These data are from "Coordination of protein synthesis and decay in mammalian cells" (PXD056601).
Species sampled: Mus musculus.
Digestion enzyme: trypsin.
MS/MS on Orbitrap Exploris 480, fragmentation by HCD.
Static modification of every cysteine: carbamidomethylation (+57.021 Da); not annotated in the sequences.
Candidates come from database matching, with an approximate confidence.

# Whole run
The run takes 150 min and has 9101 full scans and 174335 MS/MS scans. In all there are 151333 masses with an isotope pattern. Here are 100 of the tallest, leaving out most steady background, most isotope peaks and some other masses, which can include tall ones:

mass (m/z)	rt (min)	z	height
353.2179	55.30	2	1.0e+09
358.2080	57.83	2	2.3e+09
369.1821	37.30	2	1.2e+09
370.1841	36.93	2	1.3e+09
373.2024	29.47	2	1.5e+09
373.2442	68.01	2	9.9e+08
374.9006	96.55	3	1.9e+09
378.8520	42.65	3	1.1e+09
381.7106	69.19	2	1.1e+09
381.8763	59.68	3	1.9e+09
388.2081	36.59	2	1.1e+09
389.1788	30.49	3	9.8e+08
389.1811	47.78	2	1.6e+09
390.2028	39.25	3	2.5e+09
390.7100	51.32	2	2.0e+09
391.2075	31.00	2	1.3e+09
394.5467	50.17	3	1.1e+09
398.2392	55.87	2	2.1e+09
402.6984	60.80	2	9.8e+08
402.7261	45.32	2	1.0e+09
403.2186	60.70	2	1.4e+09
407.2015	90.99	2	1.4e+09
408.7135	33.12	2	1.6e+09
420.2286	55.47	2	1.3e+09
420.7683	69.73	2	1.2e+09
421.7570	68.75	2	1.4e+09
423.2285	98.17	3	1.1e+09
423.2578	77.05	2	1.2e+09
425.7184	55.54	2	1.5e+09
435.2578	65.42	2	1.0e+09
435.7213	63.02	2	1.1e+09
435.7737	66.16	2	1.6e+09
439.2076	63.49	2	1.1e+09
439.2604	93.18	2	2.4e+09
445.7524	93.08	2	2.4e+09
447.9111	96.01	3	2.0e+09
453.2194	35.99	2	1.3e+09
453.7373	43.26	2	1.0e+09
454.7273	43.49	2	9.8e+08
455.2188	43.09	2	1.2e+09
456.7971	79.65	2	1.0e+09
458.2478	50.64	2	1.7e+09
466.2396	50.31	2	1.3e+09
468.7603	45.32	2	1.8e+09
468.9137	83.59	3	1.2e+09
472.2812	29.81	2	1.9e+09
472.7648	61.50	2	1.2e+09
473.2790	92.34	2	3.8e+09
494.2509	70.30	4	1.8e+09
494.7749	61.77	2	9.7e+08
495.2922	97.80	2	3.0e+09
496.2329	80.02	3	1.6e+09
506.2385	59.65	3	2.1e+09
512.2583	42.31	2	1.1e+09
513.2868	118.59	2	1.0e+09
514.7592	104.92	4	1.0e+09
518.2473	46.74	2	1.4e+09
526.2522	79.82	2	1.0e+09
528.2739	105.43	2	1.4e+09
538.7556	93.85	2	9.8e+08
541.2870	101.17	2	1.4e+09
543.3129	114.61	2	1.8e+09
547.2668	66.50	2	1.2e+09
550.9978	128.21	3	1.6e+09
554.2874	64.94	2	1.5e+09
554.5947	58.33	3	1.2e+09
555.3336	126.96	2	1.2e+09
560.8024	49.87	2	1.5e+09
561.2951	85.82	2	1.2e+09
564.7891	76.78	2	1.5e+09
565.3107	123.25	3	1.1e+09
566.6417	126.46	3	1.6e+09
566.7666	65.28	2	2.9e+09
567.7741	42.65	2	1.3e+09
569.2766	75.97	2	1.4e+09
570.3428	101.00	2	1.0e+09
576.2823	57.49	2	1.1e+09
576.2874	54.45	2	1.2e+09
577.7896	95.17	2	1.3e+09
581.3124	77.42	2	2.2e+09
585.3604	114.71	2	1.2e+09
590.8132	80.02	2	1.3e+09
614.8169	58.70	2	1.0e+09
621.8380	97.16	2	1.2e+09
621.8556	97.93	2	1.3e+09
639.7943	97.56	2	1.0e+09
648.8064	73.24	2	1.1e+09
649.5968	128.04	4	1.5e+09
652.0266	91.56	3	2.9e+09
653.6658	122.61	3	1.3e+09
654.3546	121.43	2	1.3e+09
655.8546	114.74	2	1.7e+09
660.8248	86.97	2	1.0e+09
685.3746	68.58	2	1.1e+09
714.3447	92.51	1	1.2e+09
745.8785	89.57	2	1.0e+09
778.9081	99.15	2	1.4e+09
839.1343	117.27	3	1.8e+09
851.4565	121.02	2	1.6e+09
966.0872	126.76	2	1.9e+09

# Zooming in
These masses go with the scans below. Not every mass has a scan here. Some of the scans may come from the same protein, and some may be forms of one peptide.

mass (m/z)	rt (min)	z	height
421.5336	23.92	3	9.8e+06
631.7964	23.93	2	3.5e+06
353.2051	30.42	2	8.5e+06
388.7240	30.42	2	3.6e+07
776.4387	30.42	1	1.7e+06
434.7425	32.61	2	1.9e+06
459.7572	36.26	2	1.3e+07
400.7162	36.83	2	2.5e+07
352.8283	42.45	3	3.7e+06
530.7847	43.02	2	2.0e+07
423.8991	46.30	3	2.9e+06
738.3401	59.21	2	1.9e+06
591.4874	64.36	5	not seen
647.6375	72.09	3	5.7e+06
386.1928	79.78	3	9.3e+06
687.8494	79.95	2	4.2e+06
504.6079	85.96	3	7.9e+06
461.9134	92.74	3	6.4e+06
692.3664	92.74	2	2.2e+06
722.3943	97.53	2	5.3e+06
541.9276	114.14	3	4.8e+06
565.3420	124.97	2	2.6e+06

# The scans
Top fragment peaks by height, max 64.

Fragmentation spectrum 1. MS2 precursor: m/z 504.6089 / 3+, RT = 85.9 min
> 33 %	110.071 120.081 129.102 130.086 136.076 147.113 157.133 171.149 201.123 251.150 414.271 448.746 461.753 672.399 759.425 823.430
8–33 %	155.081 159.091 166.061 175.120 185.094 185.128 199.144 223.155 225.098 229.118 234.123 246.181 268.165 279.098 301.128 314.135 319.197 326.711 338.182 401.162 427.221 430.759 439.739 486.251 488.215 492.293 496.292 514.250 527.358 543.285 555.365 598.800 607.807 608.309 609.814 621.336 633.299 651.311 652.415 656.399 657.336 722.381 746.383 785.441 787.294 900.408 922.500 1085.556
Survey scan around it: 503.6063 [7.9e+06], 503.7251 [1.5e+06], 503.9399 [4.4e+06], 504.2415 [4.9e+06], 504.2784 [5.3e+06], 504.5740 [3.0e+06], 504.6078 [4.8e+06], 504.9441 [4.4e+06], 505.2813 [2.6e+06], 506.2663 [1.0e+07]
Proposed peptide: VVVEYHEELPGLK (0.99)
Annotation: 110.071 imm(H); 129.102 y1-H2O; 130.086 y1-NH3; 136.076 imm(Y); 147.113 y1; 171.149 a2; 199.144 b2; 268.165 int LPG; 414.271 y4; 461.753 y8^2; 527.358 y5; 543.285 y9^2; 598.800 y10-H2O^2; 607.807 y10^2; 608.309 y10^2 M+1; 656.399 y6; 657.336 y11^2; 785.441 y7; 922.500 y8; 1085.556 y9

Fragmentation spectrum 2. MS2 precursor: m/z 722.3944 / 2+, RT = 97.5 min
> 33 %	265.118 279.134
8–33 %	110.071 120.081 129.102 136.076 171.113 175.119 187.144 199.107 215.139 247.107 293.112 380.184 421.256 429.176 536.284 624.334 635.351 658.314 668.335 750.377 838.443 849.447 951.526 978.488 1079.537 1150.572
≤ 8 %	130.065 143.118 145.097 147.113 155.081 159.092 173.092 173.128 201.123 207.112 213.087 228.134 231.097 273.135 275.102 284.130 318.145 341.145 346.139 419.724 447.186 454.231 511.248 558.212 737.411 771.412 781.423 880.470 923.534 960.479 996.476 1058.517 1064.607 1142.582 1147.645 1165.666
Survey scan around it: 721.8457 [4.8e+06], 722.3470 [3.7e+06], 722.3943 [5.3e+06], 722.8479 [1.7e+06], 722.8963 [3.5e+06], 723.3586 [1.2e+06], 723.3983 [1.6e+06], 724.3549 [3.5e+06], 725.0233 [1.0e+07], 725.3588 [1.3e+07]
Proposed peptide: no confident match
Seems to contain ions of: EYATEVDVDFVR/2 at m/z 721.84, with 175.119 y1; 293.112 b2; 421.256 y3; 536.284 y4; 635.351 y5; 750.377 y6; 849.447 y7; 978.488 y8; 1079.537 y9; 1150.572 y10

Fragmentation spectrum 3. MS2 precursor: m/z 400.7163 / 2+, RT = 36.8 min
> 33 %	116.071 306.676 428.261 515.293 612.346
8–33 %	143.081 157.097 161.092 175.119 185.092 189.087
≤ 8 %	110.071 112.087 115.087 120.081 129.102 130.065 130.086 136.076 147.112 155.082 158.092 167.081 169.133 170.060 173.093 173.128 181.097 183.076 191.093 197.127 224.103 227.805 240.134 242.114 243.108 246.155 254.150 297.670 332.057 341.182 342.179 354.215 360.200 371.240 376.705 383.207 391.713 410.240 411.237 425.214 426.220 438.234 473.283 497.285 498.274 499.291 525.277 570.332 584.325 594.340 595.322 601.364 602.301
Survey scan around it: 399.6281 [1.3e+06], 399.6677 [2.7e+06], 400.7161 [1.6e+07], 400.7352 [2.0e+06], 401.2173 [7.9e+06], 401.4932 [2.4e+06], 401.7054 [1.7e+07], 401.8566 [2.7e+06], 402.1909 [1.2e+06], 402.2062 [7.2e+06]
Proposed peptide: STPSGPVR (0.90)
Annotation: 112.087 imm(R-NH3); 155.082 int GP; 157.097 int PS-CO; 158.092 y1-NH3; 161.092 a2; 167.081 int PS-H2O; 169.133 int PV-CO; 175.119 y1; 185.092 int PS; 189.087 b2; 197.127 int PV; 224.103 int PSG-H2O; 242.114 int PSG; 254.150 int GPV; 297.670 y6-H2O^2; 306.676 y6^2; 341.182 int SGPV; 354.215 y3-NH3; 371.240 y3; 391.713 parent-H2O^2; 411.237 y4-NH3; 428.261 y4; 438.234 int PSGPV; 497.285 y5-H2O; 515.293 y5; 594.340 y6-H2O; 595.322 y6-NH3; 612.346 y6

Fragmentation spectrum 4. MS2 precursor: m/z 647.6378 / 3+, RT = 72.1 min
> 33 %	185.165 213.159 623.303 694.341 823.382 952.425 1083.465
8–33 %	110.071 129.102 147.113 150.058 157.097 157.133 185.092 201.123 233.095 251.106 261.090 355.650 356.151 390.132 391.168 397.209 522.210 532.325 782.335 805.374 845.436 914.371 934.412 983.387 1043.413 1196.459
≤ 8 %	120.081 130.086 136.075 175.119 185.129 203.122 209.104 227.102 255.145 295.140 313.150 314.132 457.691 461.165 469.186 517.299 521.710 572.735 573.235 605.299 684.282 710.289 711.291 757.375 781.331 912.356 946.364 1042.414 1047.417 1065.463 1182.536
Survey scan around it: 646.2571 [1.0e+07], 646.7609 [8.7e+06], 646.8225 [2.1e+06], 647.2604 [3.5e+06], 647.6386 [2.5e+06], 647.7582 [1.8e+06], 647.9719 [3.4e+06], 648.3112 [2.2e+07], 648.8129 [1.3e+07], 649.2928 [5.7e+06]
Proposed peptide: ALEQHDCEIAQEIQEK (0.90)
Annotation: 110.071 imm(H); 129.102 y1-H2O; 130.086 y1-NH3; 147.113 y1; 157.133 a2; 185.129 b2; 517.299 y4; 757.375 y6-NH3; 805.374 y13-H2O^2; 845.436 y7; 983.387 b8

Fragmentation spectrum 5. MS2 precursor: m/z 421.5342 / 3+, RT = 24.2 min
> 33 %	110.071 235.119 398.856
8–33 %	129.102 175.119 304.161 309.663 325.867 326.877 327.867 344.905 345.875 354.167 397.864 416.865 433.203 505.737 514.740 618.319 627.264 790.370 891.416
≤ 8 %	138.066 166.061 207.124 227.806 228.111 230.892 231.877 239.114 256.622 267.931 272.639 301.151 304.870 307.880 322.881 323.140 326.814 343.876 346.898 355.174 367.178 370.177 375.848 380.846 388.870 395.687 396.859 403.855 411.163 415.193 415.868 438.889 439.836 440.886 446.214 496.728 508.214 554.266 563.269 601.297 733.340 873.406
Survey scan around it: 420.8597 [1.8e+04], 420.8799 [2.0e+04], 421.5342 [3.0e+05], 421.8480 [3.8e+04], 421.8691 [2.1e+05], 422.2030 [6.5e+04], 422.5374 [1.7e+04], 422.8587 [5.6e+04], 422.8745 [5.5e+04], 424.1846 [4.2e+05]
Proposed peptide: HPHTGDGKEER (0.99)
Annotation: 110.071 imm(H); 175.119 y1; 207.124 a2; 228.111 b4-H2O^2; 235.119 b2; 239.114 int HT; 256.622 b5-H2O^2; 272.639 y4-NH3^2; 301.151 y5-NH3^2; 304.161 y2; 309.663 y5^2; 323.140 b6^2; 354.167 b3-H2O; 367.178 y6^2; 375.848 y10^3; 395.687 y7^2; 411.163 int HTGD; 415.193 y3-H2O; 433.203 y3; 446.214 y8^2; 505.737 y9-H2O^2; 508.214 int PHTGD; 514.740 y9^2; 554.266 y10-H2O^2; 563.269 y10^2; 601.297 y5-NH3; 618.319 y5; 627.264 b6-H2O; 733.340 y6; 790.370 y7; 873.406 y8-H2O; 891.416 y8

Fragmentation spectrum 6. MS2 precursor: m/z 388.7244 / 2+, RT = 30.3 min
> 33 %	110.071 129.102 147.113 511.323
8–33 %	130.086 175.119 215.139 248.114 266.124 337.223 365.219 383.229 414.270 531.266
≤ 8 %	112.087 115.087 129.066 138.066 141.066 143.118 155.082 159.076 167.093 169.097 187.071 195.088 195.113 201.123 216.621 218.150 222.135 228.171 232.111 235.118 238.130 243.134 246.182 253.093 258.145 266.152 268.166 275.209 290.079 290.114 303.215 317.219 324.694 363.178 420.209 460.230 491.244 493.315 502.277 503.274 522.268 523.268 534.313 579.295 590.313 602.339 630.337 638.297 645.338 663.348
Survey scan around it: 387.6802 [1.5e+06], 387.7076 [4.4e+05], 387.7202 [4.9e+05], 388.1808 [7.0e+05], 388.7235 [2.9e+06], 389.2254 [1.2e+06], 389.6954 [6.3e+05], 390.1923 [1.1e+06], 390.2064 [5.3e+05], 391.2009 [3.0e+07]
Proposed peptide: AGHPPAVK (0.99)
Annotation: 110.071 imm(H); 129.066 b2; 129.102 y1-H2O; 130.086 y1-NH3; 147.113 y1; 167.093 int GH-CO; 169.097 int PA; 195.088 int GH; 195.113 int PP; 228.171 y2-H2O; 235.118 int HP; 238.130 a3; 246.182 y2; 248.114 b3-H2O; 266.124 b3; 266.152 int PPA; 268.166 int PAV; 317.219 y3; 324.694 y6^2; 363.178 b4; 365.219 int PPAV; 414.270 y4; 460.230 b5; 503.274 a6; 511.323 y5; 531.266 b6; 602.339 a7; 630.337 b7

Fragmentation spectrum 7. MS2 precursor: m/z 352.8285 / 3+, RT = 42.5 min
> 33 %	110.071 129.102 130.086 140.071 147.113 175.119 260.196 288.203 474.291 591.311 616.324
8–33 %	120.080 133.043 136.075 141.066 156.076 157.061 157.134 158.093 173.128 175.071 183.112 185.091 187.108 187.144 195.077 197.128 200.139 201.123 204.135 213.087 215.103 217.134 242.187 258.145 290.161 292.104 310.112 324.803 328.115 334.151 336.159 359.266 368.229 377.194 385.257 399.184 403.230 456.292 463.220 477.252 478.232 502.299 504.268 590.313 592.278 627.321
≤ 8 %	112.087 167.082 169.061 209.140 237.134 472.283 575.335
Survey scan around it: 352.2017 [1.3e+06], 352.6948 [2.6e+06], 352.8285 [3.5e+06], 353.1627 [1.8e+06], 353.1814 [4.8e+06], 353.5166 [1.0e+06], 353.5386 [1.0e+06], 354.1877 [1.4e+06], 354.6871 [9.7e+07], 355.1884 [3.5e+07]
Proposed peptide: MDGHCAPLR (0.99)
Annotation: 110.071 imm(H); 112.087 imm(R-NH3); 133.043 imm(C(cam)); 158.093 y1-NH3; 175.119 y1; 288.203 y2; 368.229 y3-NH3; 377.194 y6^2; 385.257 y3; 456.292 y4; 463.220 y8^2; 616.324 y5

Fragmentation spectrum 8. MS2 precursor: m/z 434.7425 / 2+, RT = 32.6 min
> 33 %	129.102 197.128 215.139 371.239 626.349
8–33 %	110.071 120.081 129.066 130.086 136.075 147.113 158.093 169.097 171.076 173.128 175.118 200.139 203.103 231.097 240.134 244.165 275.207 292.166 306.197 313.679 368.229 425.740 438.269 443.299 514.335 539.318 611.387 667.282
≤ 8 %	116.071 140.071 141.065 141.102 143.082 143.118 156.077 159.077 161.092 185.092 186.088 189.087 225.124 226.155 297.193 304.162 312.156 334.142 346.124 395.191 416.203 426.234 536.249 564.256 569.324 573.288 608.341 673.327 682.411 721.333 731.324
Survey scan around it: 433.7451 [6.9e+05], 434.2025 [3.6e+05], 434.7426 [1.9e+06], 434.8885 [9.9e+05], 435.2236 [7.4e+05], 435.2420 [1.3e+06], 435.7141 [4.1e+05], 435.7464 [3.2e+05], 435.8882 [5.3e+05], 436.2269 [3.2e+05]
Proposed peptide: EISTYKK (0.98)
Annotation: 129.102 y1-H2O; 130.086 y1-NH3; 136.075 imm(Y); 147.113 y1; 215.139 a2; 225.124 b2-H2O; 275.207 y2; 312.156 b3-H2O; 313.679 y5^2; 425.740 parent-H2O^2; 438.269 y3; 539.318 y4; 608.341 y5-H2O; 626.349 y5

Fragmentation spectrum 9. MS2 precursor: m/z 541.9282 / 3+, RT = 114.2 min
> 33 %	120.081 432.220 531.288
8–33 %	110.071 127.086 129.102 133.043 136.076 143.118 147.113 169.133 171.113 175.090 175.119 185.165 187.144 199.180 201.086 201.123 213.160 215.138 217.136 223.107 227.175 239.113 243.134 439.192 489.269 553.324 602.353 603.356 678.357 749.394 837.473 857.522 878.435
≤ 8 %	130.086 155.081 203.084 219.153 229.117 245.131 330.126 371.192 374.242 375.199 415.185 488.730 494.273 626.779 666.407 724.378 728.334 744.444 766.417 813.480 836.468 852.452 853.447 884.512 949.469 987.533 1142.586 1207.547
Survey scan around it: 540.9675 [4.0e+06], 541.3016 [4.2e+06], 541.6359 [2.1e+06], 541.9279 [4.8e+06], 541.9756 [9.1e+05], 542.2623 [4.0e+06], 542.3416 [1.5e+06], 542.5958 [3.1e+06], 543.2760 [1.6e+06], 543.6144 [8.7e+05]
Proposed peptide: AMTLEEAEAFVGAER (0.99)
Annotation: 120.081 imm(F); 175.090 a2; 175.119 y1; 187.144 int TL-CO; 201.086 int EA; 203.084 b2; 215.138 int TL; 243.134 int LE; 375.199 y3; 432.220 y4; 531.288 y5; 678.357 y6; 728.334 b7-H2O; 749.394 y7; 878.435 y8; 949.469 y9; 1207.547 y11

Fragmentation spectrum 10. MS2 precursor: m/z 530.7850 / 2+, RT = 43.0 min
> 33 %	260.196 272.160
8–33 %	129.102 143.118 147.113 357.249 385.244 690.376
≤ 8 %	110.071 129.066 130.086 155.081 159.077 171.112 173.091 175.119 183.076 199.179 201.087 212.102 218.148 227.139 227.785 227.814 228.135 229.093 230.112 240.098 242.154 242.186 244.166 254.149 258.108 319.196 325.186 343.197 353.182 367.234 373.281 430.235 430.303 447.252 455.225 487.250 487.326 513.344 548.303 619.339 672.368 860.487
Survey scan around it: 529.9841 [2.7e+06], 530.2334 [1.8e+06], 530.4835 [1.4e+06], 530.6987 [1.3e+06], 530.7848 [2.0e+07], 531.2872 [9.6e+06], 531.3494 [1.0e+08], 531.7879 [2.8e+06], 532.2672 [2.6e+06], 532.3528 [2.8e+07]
Proposed peptide: EAGIAATQTAK (0.99)
Annotation: 129.102 y1-H2O; 130.086 y1-NH3; 147.113 y1; 173.091 a2; 183.076 b2-H2O; 201.087 b2; 218.148 y2; 230.112 a3; 240.098 b3-H2O; 258.108 b3; 319.196 y3; 353.182 b4-H2O; 430.235 y4-NH3; 447.252 y4; 548.303 y5; 619.339 y6; 672.368 y7-H2O; 690.376 y7; 860.487 y9

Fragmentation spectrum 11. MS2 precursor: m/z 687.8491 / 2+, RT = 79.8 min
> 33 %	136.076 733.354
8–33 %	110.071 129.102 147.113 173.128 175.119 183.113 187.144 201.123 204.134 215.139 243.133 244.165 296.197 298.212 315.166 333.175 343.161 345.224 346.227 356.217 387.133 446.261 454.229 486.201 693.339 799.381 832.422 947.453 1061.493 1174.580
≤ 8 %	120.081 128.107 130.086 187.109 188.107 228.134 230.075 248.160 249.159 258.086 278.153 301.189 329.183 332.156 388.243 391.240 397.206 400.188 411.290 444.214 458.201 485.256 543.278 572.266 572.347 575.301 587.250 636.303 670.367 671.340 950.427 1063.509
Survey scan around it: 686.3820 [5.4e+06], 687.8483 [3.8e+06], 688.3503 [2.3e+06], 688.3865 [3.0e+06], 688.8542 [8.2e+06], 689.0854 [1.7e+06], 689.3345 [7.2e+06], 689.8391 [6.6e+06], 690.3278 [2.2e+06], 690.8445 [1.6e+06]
Proposed peptide: VTLNDVPCEVTK (0.99)
Annotation: 129.102 y1-H2O; 130.086 y1-NH3; 147.113 y1; 173.128 a2; 183.113 b2-H2O; 201.123 b2; 248.160 y2; 296.197 b3-H2O; 329.183 int TLN; 343.161 int LND; 387.133 int PCE; 486.201 int VPCE; 543.278 b5; 587.250 int PCEVT; 636.303 y5; 733.354 y6; 832.422 y7; 947.453 y8; 1061.493 y9; 1174.580 y10

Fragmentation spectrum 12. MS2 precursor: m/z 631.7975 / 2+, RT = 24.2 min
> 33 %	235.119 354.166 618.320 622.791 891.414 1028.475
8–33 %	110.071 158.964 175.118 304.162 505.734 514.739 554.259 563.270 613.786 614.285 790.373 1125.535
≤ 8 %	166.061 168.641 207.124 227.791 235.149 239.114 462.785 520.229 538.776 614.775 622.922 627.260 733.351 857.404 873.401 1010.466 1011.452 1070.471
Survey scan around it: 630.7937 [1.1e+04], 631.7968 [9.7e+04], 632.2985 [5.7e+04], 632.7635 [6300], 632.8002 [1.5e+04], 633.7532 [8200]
Same neutral mass as scan 5, in a different charge state and at about the same time. Recurring here: scan 5's y1, y2, y5, y6, y7, y8, y9^2 and y10^2.
Proposed peptide: HPHTGDGKEER (0.99)
Annotation: 110.071 imm(H); 175.118 y1; 207.124 a2; 235.119 b2; 239.114 int HT; 304.162 y2; 354.166 b3-H2O; 505.734 y9-H2O^2; 514.739 y9^2; 554.259 y10-H2O^2; 563.270 y10^2; 618.320 y5; 622.791 parent-H2O^2; 627.260 b6-H2O; 733.351 y6; 790.373 y7; 873.401 y8-H2O; 891.414 y8; 1010.466 y9-H2O; 1011.452 y9-NH3; 1028.475 y9; 1070.471 b10-H2O; 1125.535 y10

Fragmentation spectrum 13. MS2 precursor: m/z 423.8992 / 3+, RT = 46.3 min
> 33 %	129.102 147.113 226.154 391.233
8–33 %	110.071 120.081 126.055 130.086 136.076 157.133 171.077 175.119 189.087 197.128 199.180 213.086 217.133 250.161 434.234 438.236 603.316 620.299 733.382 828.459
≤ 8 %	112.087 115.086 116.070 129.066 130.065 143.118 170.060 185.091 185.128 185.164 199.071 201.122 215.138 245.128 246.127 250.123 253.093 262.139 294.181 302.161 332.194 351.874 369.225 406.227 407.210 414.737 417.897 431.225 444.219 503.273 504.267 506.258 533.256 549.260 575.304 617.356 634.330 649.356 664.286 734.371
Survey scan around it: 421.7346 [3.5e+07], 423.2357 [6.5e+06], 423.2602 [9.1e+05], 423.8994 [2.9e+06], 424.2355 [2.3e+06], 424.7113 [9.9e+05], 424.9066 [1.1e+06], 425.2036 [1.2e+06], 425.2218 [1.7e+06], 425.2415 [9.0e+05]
Proposed peptide: ESPKPKPDPFK (0.99)
Annotation: 120.081 imm(F); 129.102 y1-H2O; 130.086 y1-NH3; 147.113 y1; 189.087 a2; 199.071 b2-H2O; 294.181 y2; 302.161 y5^2; 351.874 y9^3; 391.233 y3; 414.737 y7^2; 417.897 parent-H2O^3; 431.225 b8-H2O^2; 438.236 int PKPD; 506.258 y4; 603.316 y5; 828.459 y7

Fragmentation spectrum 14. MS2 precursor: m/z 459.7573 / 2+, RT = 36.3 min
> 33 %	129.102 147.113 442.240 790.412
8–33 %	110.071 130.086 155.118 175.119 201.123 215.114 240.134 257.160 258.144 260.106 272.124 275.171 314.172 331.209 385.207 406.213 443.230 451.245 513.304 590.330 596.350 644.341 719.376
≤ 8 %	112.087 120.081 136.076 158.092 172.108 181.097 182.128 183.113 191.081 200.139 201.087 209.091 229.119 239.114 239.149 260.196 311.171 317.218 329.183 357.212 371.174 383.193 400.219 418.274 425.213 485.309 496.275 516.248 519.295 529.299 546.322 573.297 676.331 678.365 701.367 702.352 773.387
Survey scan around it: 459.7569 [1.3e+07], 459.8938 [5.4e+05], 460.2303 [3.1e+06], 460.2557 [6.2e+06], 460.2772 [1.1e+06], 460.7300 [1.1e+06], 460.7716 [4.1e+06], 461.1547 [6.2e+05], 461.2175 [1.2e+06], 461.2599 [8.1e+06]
Proposed peptide: KAEALMQK (0.99)
Annotation: 129.102 y1-H2O; 130.086 y1-NH3; 147.113 y1; 182.128 b2-H2O; 183.113 b2-NH3; 200.139 b2; 201.087 int AE; 257.160 y2-H2O; 258.144 y2-NH3; 260.106 int MQ; 272.124 int AEA; 275.171 y2; 311.171 b3-H2O; 314.172 int EAL; 329.183 b3; 383.193 b4-NH3; 385.207 int AEAL; 400.219 b4; 406.213 y3; 451.245 parent-NH3^2; 485.309 a5; 496.275 b5-NH3; 513.304 b5; 519.295 y4; 590.330 y5; 644.341 b6; 701.367 y6-H2O; 702.352 y6-NH3; 719.376 y6; 773.387 y7-NH3; 790.412 y7

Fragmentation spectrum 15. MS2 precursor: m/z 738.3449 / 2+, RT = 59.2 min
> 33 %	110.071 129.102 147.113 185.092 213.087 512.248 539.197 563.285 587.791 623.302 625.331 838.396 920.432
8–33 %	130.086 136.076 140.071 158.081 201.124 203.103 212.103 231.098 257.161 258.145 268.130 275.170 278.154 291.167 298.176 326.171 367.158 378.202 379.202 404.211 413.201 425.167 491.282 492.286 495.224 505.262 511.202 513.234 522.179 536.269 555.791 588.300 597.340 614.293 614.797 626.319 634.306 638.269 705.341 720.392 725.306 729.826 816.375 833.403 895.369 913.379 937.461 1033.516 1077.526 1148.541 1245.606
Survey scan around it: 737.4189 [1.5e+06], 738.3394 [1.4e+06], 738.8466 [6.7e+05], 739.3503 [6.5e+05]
Proposed peptide: ETPDLSQAETEQK (0.99)
Annotation: 129.102 y1-H2O; 130.086 y1-NH3; 147.113 y1; 201.124 int LS; 203.103 a2; 213.087 b2-H2O; 231.098 b2; 257.161 y2-H2O; 258.145 y2-NH3; 275.170 y2; 326.171 int PDL; 404.211 y3; 413.201 int PDLS; 425.167 b4-H2O; 505.262 y4; 614.293 y11-H2O^2; 614.797 y11-H2O^2 M+1; 623.302 y11^2; 634.306 y5; 705.341 y6; 729.826 parent-NH3^2; 816.375 y7-NH3; 833.403 y7; 920.432 y8; 1033.516 y9; 1148.541 y10; 1245.606 y11

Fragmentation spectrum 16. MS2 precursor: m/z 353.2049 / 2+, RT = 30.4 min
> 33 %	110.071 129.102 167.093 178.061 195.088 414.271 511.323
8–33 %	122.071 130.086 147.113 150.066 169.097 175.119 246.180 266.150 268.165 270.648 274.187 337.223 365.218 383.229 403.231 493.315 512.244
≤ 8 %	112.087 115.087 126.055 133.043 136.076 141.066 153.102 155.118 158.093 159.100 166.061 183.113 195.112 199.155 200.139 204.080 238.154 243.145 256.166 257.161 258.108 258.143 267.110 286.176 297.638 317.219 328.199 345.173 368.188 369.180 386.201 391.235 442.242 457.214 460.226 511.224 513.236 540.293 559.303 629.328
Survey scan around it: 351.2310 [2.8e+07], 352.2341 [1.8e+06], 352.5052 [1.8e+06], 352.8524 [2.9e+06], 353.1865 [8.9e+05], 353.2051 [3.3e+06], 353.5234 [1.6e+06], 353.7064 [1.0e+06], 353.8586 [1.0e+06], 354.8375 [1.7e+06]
Compared with scan 6, the neutral mass is about 71.04 Da lighter. The two peak together, so the shorter may have broken off the longer in the ion source. Recurring here: that scan's y1, y2, y3, y4 and y5. Shifted by that mass: scan 6's b3 to 195.088 (b2 here), b6 to 460.226 (b5 here), b7 to 559.303 (b6 here).
Proposed peptide: GHPPAVK (0.98)
Annotation: 110.071 imm(H); 129.102 y1-H2O; 130.086 y1-NH3; 147.113 y1; 167.093 a2; 169.097 int PA; 195.088 b2; 195.112 int PP; 246.180 y2; 256.166 y5^2; 266.150 int PPA; 268.165 int PAV; 317.219 y3; 365.218 int PPAV; 414.271 y4; 460.226 b5; 511.323 y5; 559.303 b6

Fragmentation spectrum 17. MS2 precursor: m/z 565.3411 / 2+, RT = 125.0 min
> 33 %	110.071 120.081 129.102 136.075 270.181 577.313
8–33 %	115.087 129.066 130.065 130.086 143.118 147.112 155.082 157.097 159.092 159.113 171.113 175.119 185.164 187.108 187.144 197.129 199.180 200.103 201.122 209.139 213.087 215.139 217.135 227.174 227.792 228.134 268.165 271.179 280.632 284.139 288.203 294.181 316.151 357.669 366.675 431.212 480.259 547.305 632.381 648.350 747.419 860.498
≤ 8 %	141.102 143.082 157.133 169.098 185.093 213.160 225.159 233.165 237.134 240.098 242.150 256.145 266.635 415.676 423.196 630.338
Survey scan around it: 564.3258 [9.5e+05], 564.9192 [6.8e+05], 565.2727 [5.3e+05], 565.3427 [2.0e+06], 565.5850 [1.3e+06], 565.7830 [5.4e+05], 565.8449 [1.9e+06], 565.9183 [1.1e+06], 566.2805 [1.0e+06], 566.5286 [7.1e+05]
Proposed peptide: GVLLVAPWFK (0.99)
Annotation: 120.081 imm(F); 129.102 a2; 130.086 y1-NH3; 141.102 int AP-CO; 143.118 int VA-CO; 147.112 y1; 157.097 b2; 159.092 imm(W); 169.098 int AP; 171.113 int VA; 185.164 int VL-CO; 199.180 int LL-CO; 213.160 int VL; 227.174 int LL; 256.145 int PW-CO; 268.165 int VAP; 270.181 b3; 284.139 int PW; 294.181 y2; 480.259 y3; 577.313 y4; 648.350 y5; 747.419 y6; 860.498 y7

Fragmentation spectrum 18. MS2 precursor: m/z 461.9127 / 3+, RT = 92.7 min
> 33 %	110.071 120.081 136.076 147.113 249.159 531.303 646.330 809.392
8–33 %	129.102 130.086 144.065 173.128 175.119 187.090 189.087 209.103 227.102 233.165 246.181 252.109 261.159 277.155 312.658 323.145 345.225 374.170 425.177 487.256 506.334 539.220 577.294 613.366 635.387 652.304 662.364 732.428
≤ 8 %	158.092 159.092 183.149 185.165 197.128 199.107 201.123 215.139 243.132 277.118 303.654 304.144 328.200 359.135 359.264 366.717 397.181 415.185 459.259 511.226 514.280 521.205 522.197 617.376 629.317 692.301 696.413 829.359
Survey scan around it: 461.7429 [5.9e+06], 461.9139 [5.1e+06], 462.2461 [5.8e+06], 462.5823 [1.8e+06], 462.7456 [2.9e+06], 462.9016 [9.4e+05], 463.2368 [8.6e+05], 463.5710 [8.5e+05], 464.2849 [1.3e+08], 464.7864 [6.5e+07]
Proposed peptide: DTAHNLPEFIVK (0.99)
Annotation: 110.071 imm(H); 120.081 imm(F); 129.102 y1-H2O; 130.086 y1-NH3; 147.113 y1; 189.087 a2; 246.181 y2; 323.145 int AHN; 359.264 y3; 366.717 y6^2; 374.170 int PEF; 397.181 a4; 425.177 b4; 487.256 int LPEF; 506.334 y4; 511.226 a5; 521.205 b5-H2O; 522.197 b5-NH3; 539.220 b5; 652.304 b6; 732.428 y6

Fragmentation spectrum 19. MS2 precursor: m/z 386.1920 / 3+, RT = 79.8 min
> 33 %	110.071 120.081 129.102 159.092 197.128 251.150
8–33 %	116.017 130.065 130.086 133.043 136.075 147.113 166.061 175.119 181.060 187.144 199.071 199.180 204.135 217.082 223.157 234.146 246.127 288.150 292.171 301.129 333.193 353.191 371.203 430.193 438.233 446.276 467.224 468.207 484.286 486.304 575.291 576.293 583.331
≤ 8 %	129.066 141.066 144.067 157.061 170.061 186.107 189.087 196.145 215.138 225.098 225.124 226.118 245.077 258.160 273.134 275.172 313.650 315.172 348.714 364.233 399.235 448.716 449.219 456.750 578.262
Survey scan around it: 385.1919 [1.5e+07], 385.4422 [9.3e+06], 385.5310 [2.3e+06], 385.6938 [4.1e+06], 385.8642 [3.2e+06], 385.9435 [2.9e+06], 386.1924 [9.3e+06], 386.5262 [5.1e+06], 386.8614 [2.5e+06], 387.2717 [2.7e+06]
Proposed peptide: DEDTIHIWK (0.99)
Annotation: 110.071 imm(H); 129.102 y1-H2O; 130.086 y1-NH3; 147.113 y1; 159.092 imm(W); 217.082 a2; 245.077 b2; 292.171 y4^2; 333.193 y2; 348.714 y5^2; 364.233 int IHI; 399.235 y6^2; 446.276 y3; 456.750 y7^2; 467.224 int DTIH; 583.331 y4

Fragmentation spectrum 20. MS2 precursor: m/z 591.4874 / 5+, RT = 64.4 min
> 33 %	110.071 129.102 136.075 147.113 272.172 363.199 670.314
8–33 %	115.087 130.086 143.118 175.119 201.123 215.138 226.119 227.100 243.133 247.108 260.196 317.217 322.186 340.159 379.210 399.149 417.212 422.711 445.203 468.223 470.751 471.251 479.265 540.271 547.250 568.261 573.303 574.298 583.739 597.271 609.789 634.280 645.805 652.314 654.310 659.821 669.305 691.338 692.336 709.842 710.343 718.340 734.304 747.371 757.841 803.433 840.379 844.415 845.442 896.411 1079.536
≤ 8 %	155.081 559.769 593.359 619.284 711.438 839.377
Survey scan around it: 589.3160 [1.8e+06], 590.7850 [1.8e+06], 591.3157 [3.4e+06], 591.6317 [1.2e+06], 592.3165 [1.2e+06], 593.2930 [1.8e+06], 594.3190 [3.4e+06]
Proposed peptide: VPGNFHVSTHSATAQPQNPDMTHTIHK at M+1 (0.15); else VPGNFHVSTHSATAQPQ[Deamidated]NPDMTHTIHK (0.15); else VPGNFHVSTHSATAQPQN[Deamidated]PDMTHTIHK (0.15); else VPGNFHVSTHSATAQ[Deamidated]PQNPDMTHTIHK (0.05)
Annotation for the first candidate: 110.071 imm(H); 129.102 y1-H2O; 130.086 y1-NH3; 147.113 y1; 540.271 y9^2; 652.314 b6; 659.821 b13-NH3^2; 709.842 y12^2; 710.343 y12^2 M+1; 1079.536 y9

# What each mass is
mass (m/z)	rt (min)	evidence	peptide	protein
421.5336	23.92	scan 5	HPHTGDGKEER	Dap
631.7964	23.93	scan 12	HPHTGDGKEER	Dap
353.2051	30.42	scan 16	GHPPAVK	Dap
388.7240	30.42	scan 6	AGHPPAVK	Dap
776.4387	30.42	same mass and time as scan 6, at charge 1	AGHPPAVK	Dap
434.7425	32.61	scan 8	EISTYKK	Plxnb2
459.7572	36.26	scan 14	KAEALMQK	Chlsn
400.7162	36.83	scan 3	STPSGPVR	Rbmxl1
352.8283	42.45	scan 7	MDGHCAPLR	Plxnb2
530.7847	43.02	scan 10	EAGIAATQTAK	Chlsn
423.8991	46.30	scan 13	ESPKPKPDPFK	Akap8
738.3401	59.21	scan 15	ETPDLSQAETEQK	Rassf1
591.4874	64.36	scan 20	VPGNFHVSTHSATAQPQNPDMTHTIHK at M+1 (only a guess)	Ergic1, if the peptide is right
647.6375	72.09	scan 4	ALEQHDCEIAQEIQEK	Ccdc50
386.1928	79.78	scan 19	DEDTIHIWK	Plxnb2
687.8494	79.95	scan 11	VTLNDVPCEVTK	Plxnb2
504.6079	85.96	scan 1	VVVEYHEELPGLK	Ncbp3
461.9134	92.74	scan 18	DTAHNLPEFIVK	Plxnb2
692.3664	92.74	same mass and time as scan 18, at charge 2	DTAHNLPEFIVK	Plxnb2
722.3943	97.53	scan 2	unassigned	-
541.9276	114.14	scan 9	AMTLEEAEAFVGAER	Plxnb2
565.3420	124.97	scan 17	GVLLVAPWFK	Slc23a2

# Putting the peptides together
- Scans 5, 6, 12 and 16: 3 peptides of Death-associated protein 1 (Dap, Q91XC8). These scans cover residues 13-20 and 30-40 of its 102 residues.
- Scans 7, 8, 9, 11, 18 and 19: 6 peptides of Plexin-B2 (Plxnb2, B2RXS4). These scans cover residues 933-944, 1079-1087, 1126-1140, 1169-1180, 1676-1684 and 1748-1754 of its 1842 residues.
- Scans 10 and 14: 2 peptides of Cholesin (Chlsn, Q9CXL3). These scans cover residues 77-87 and 161-168 of its 195 residues.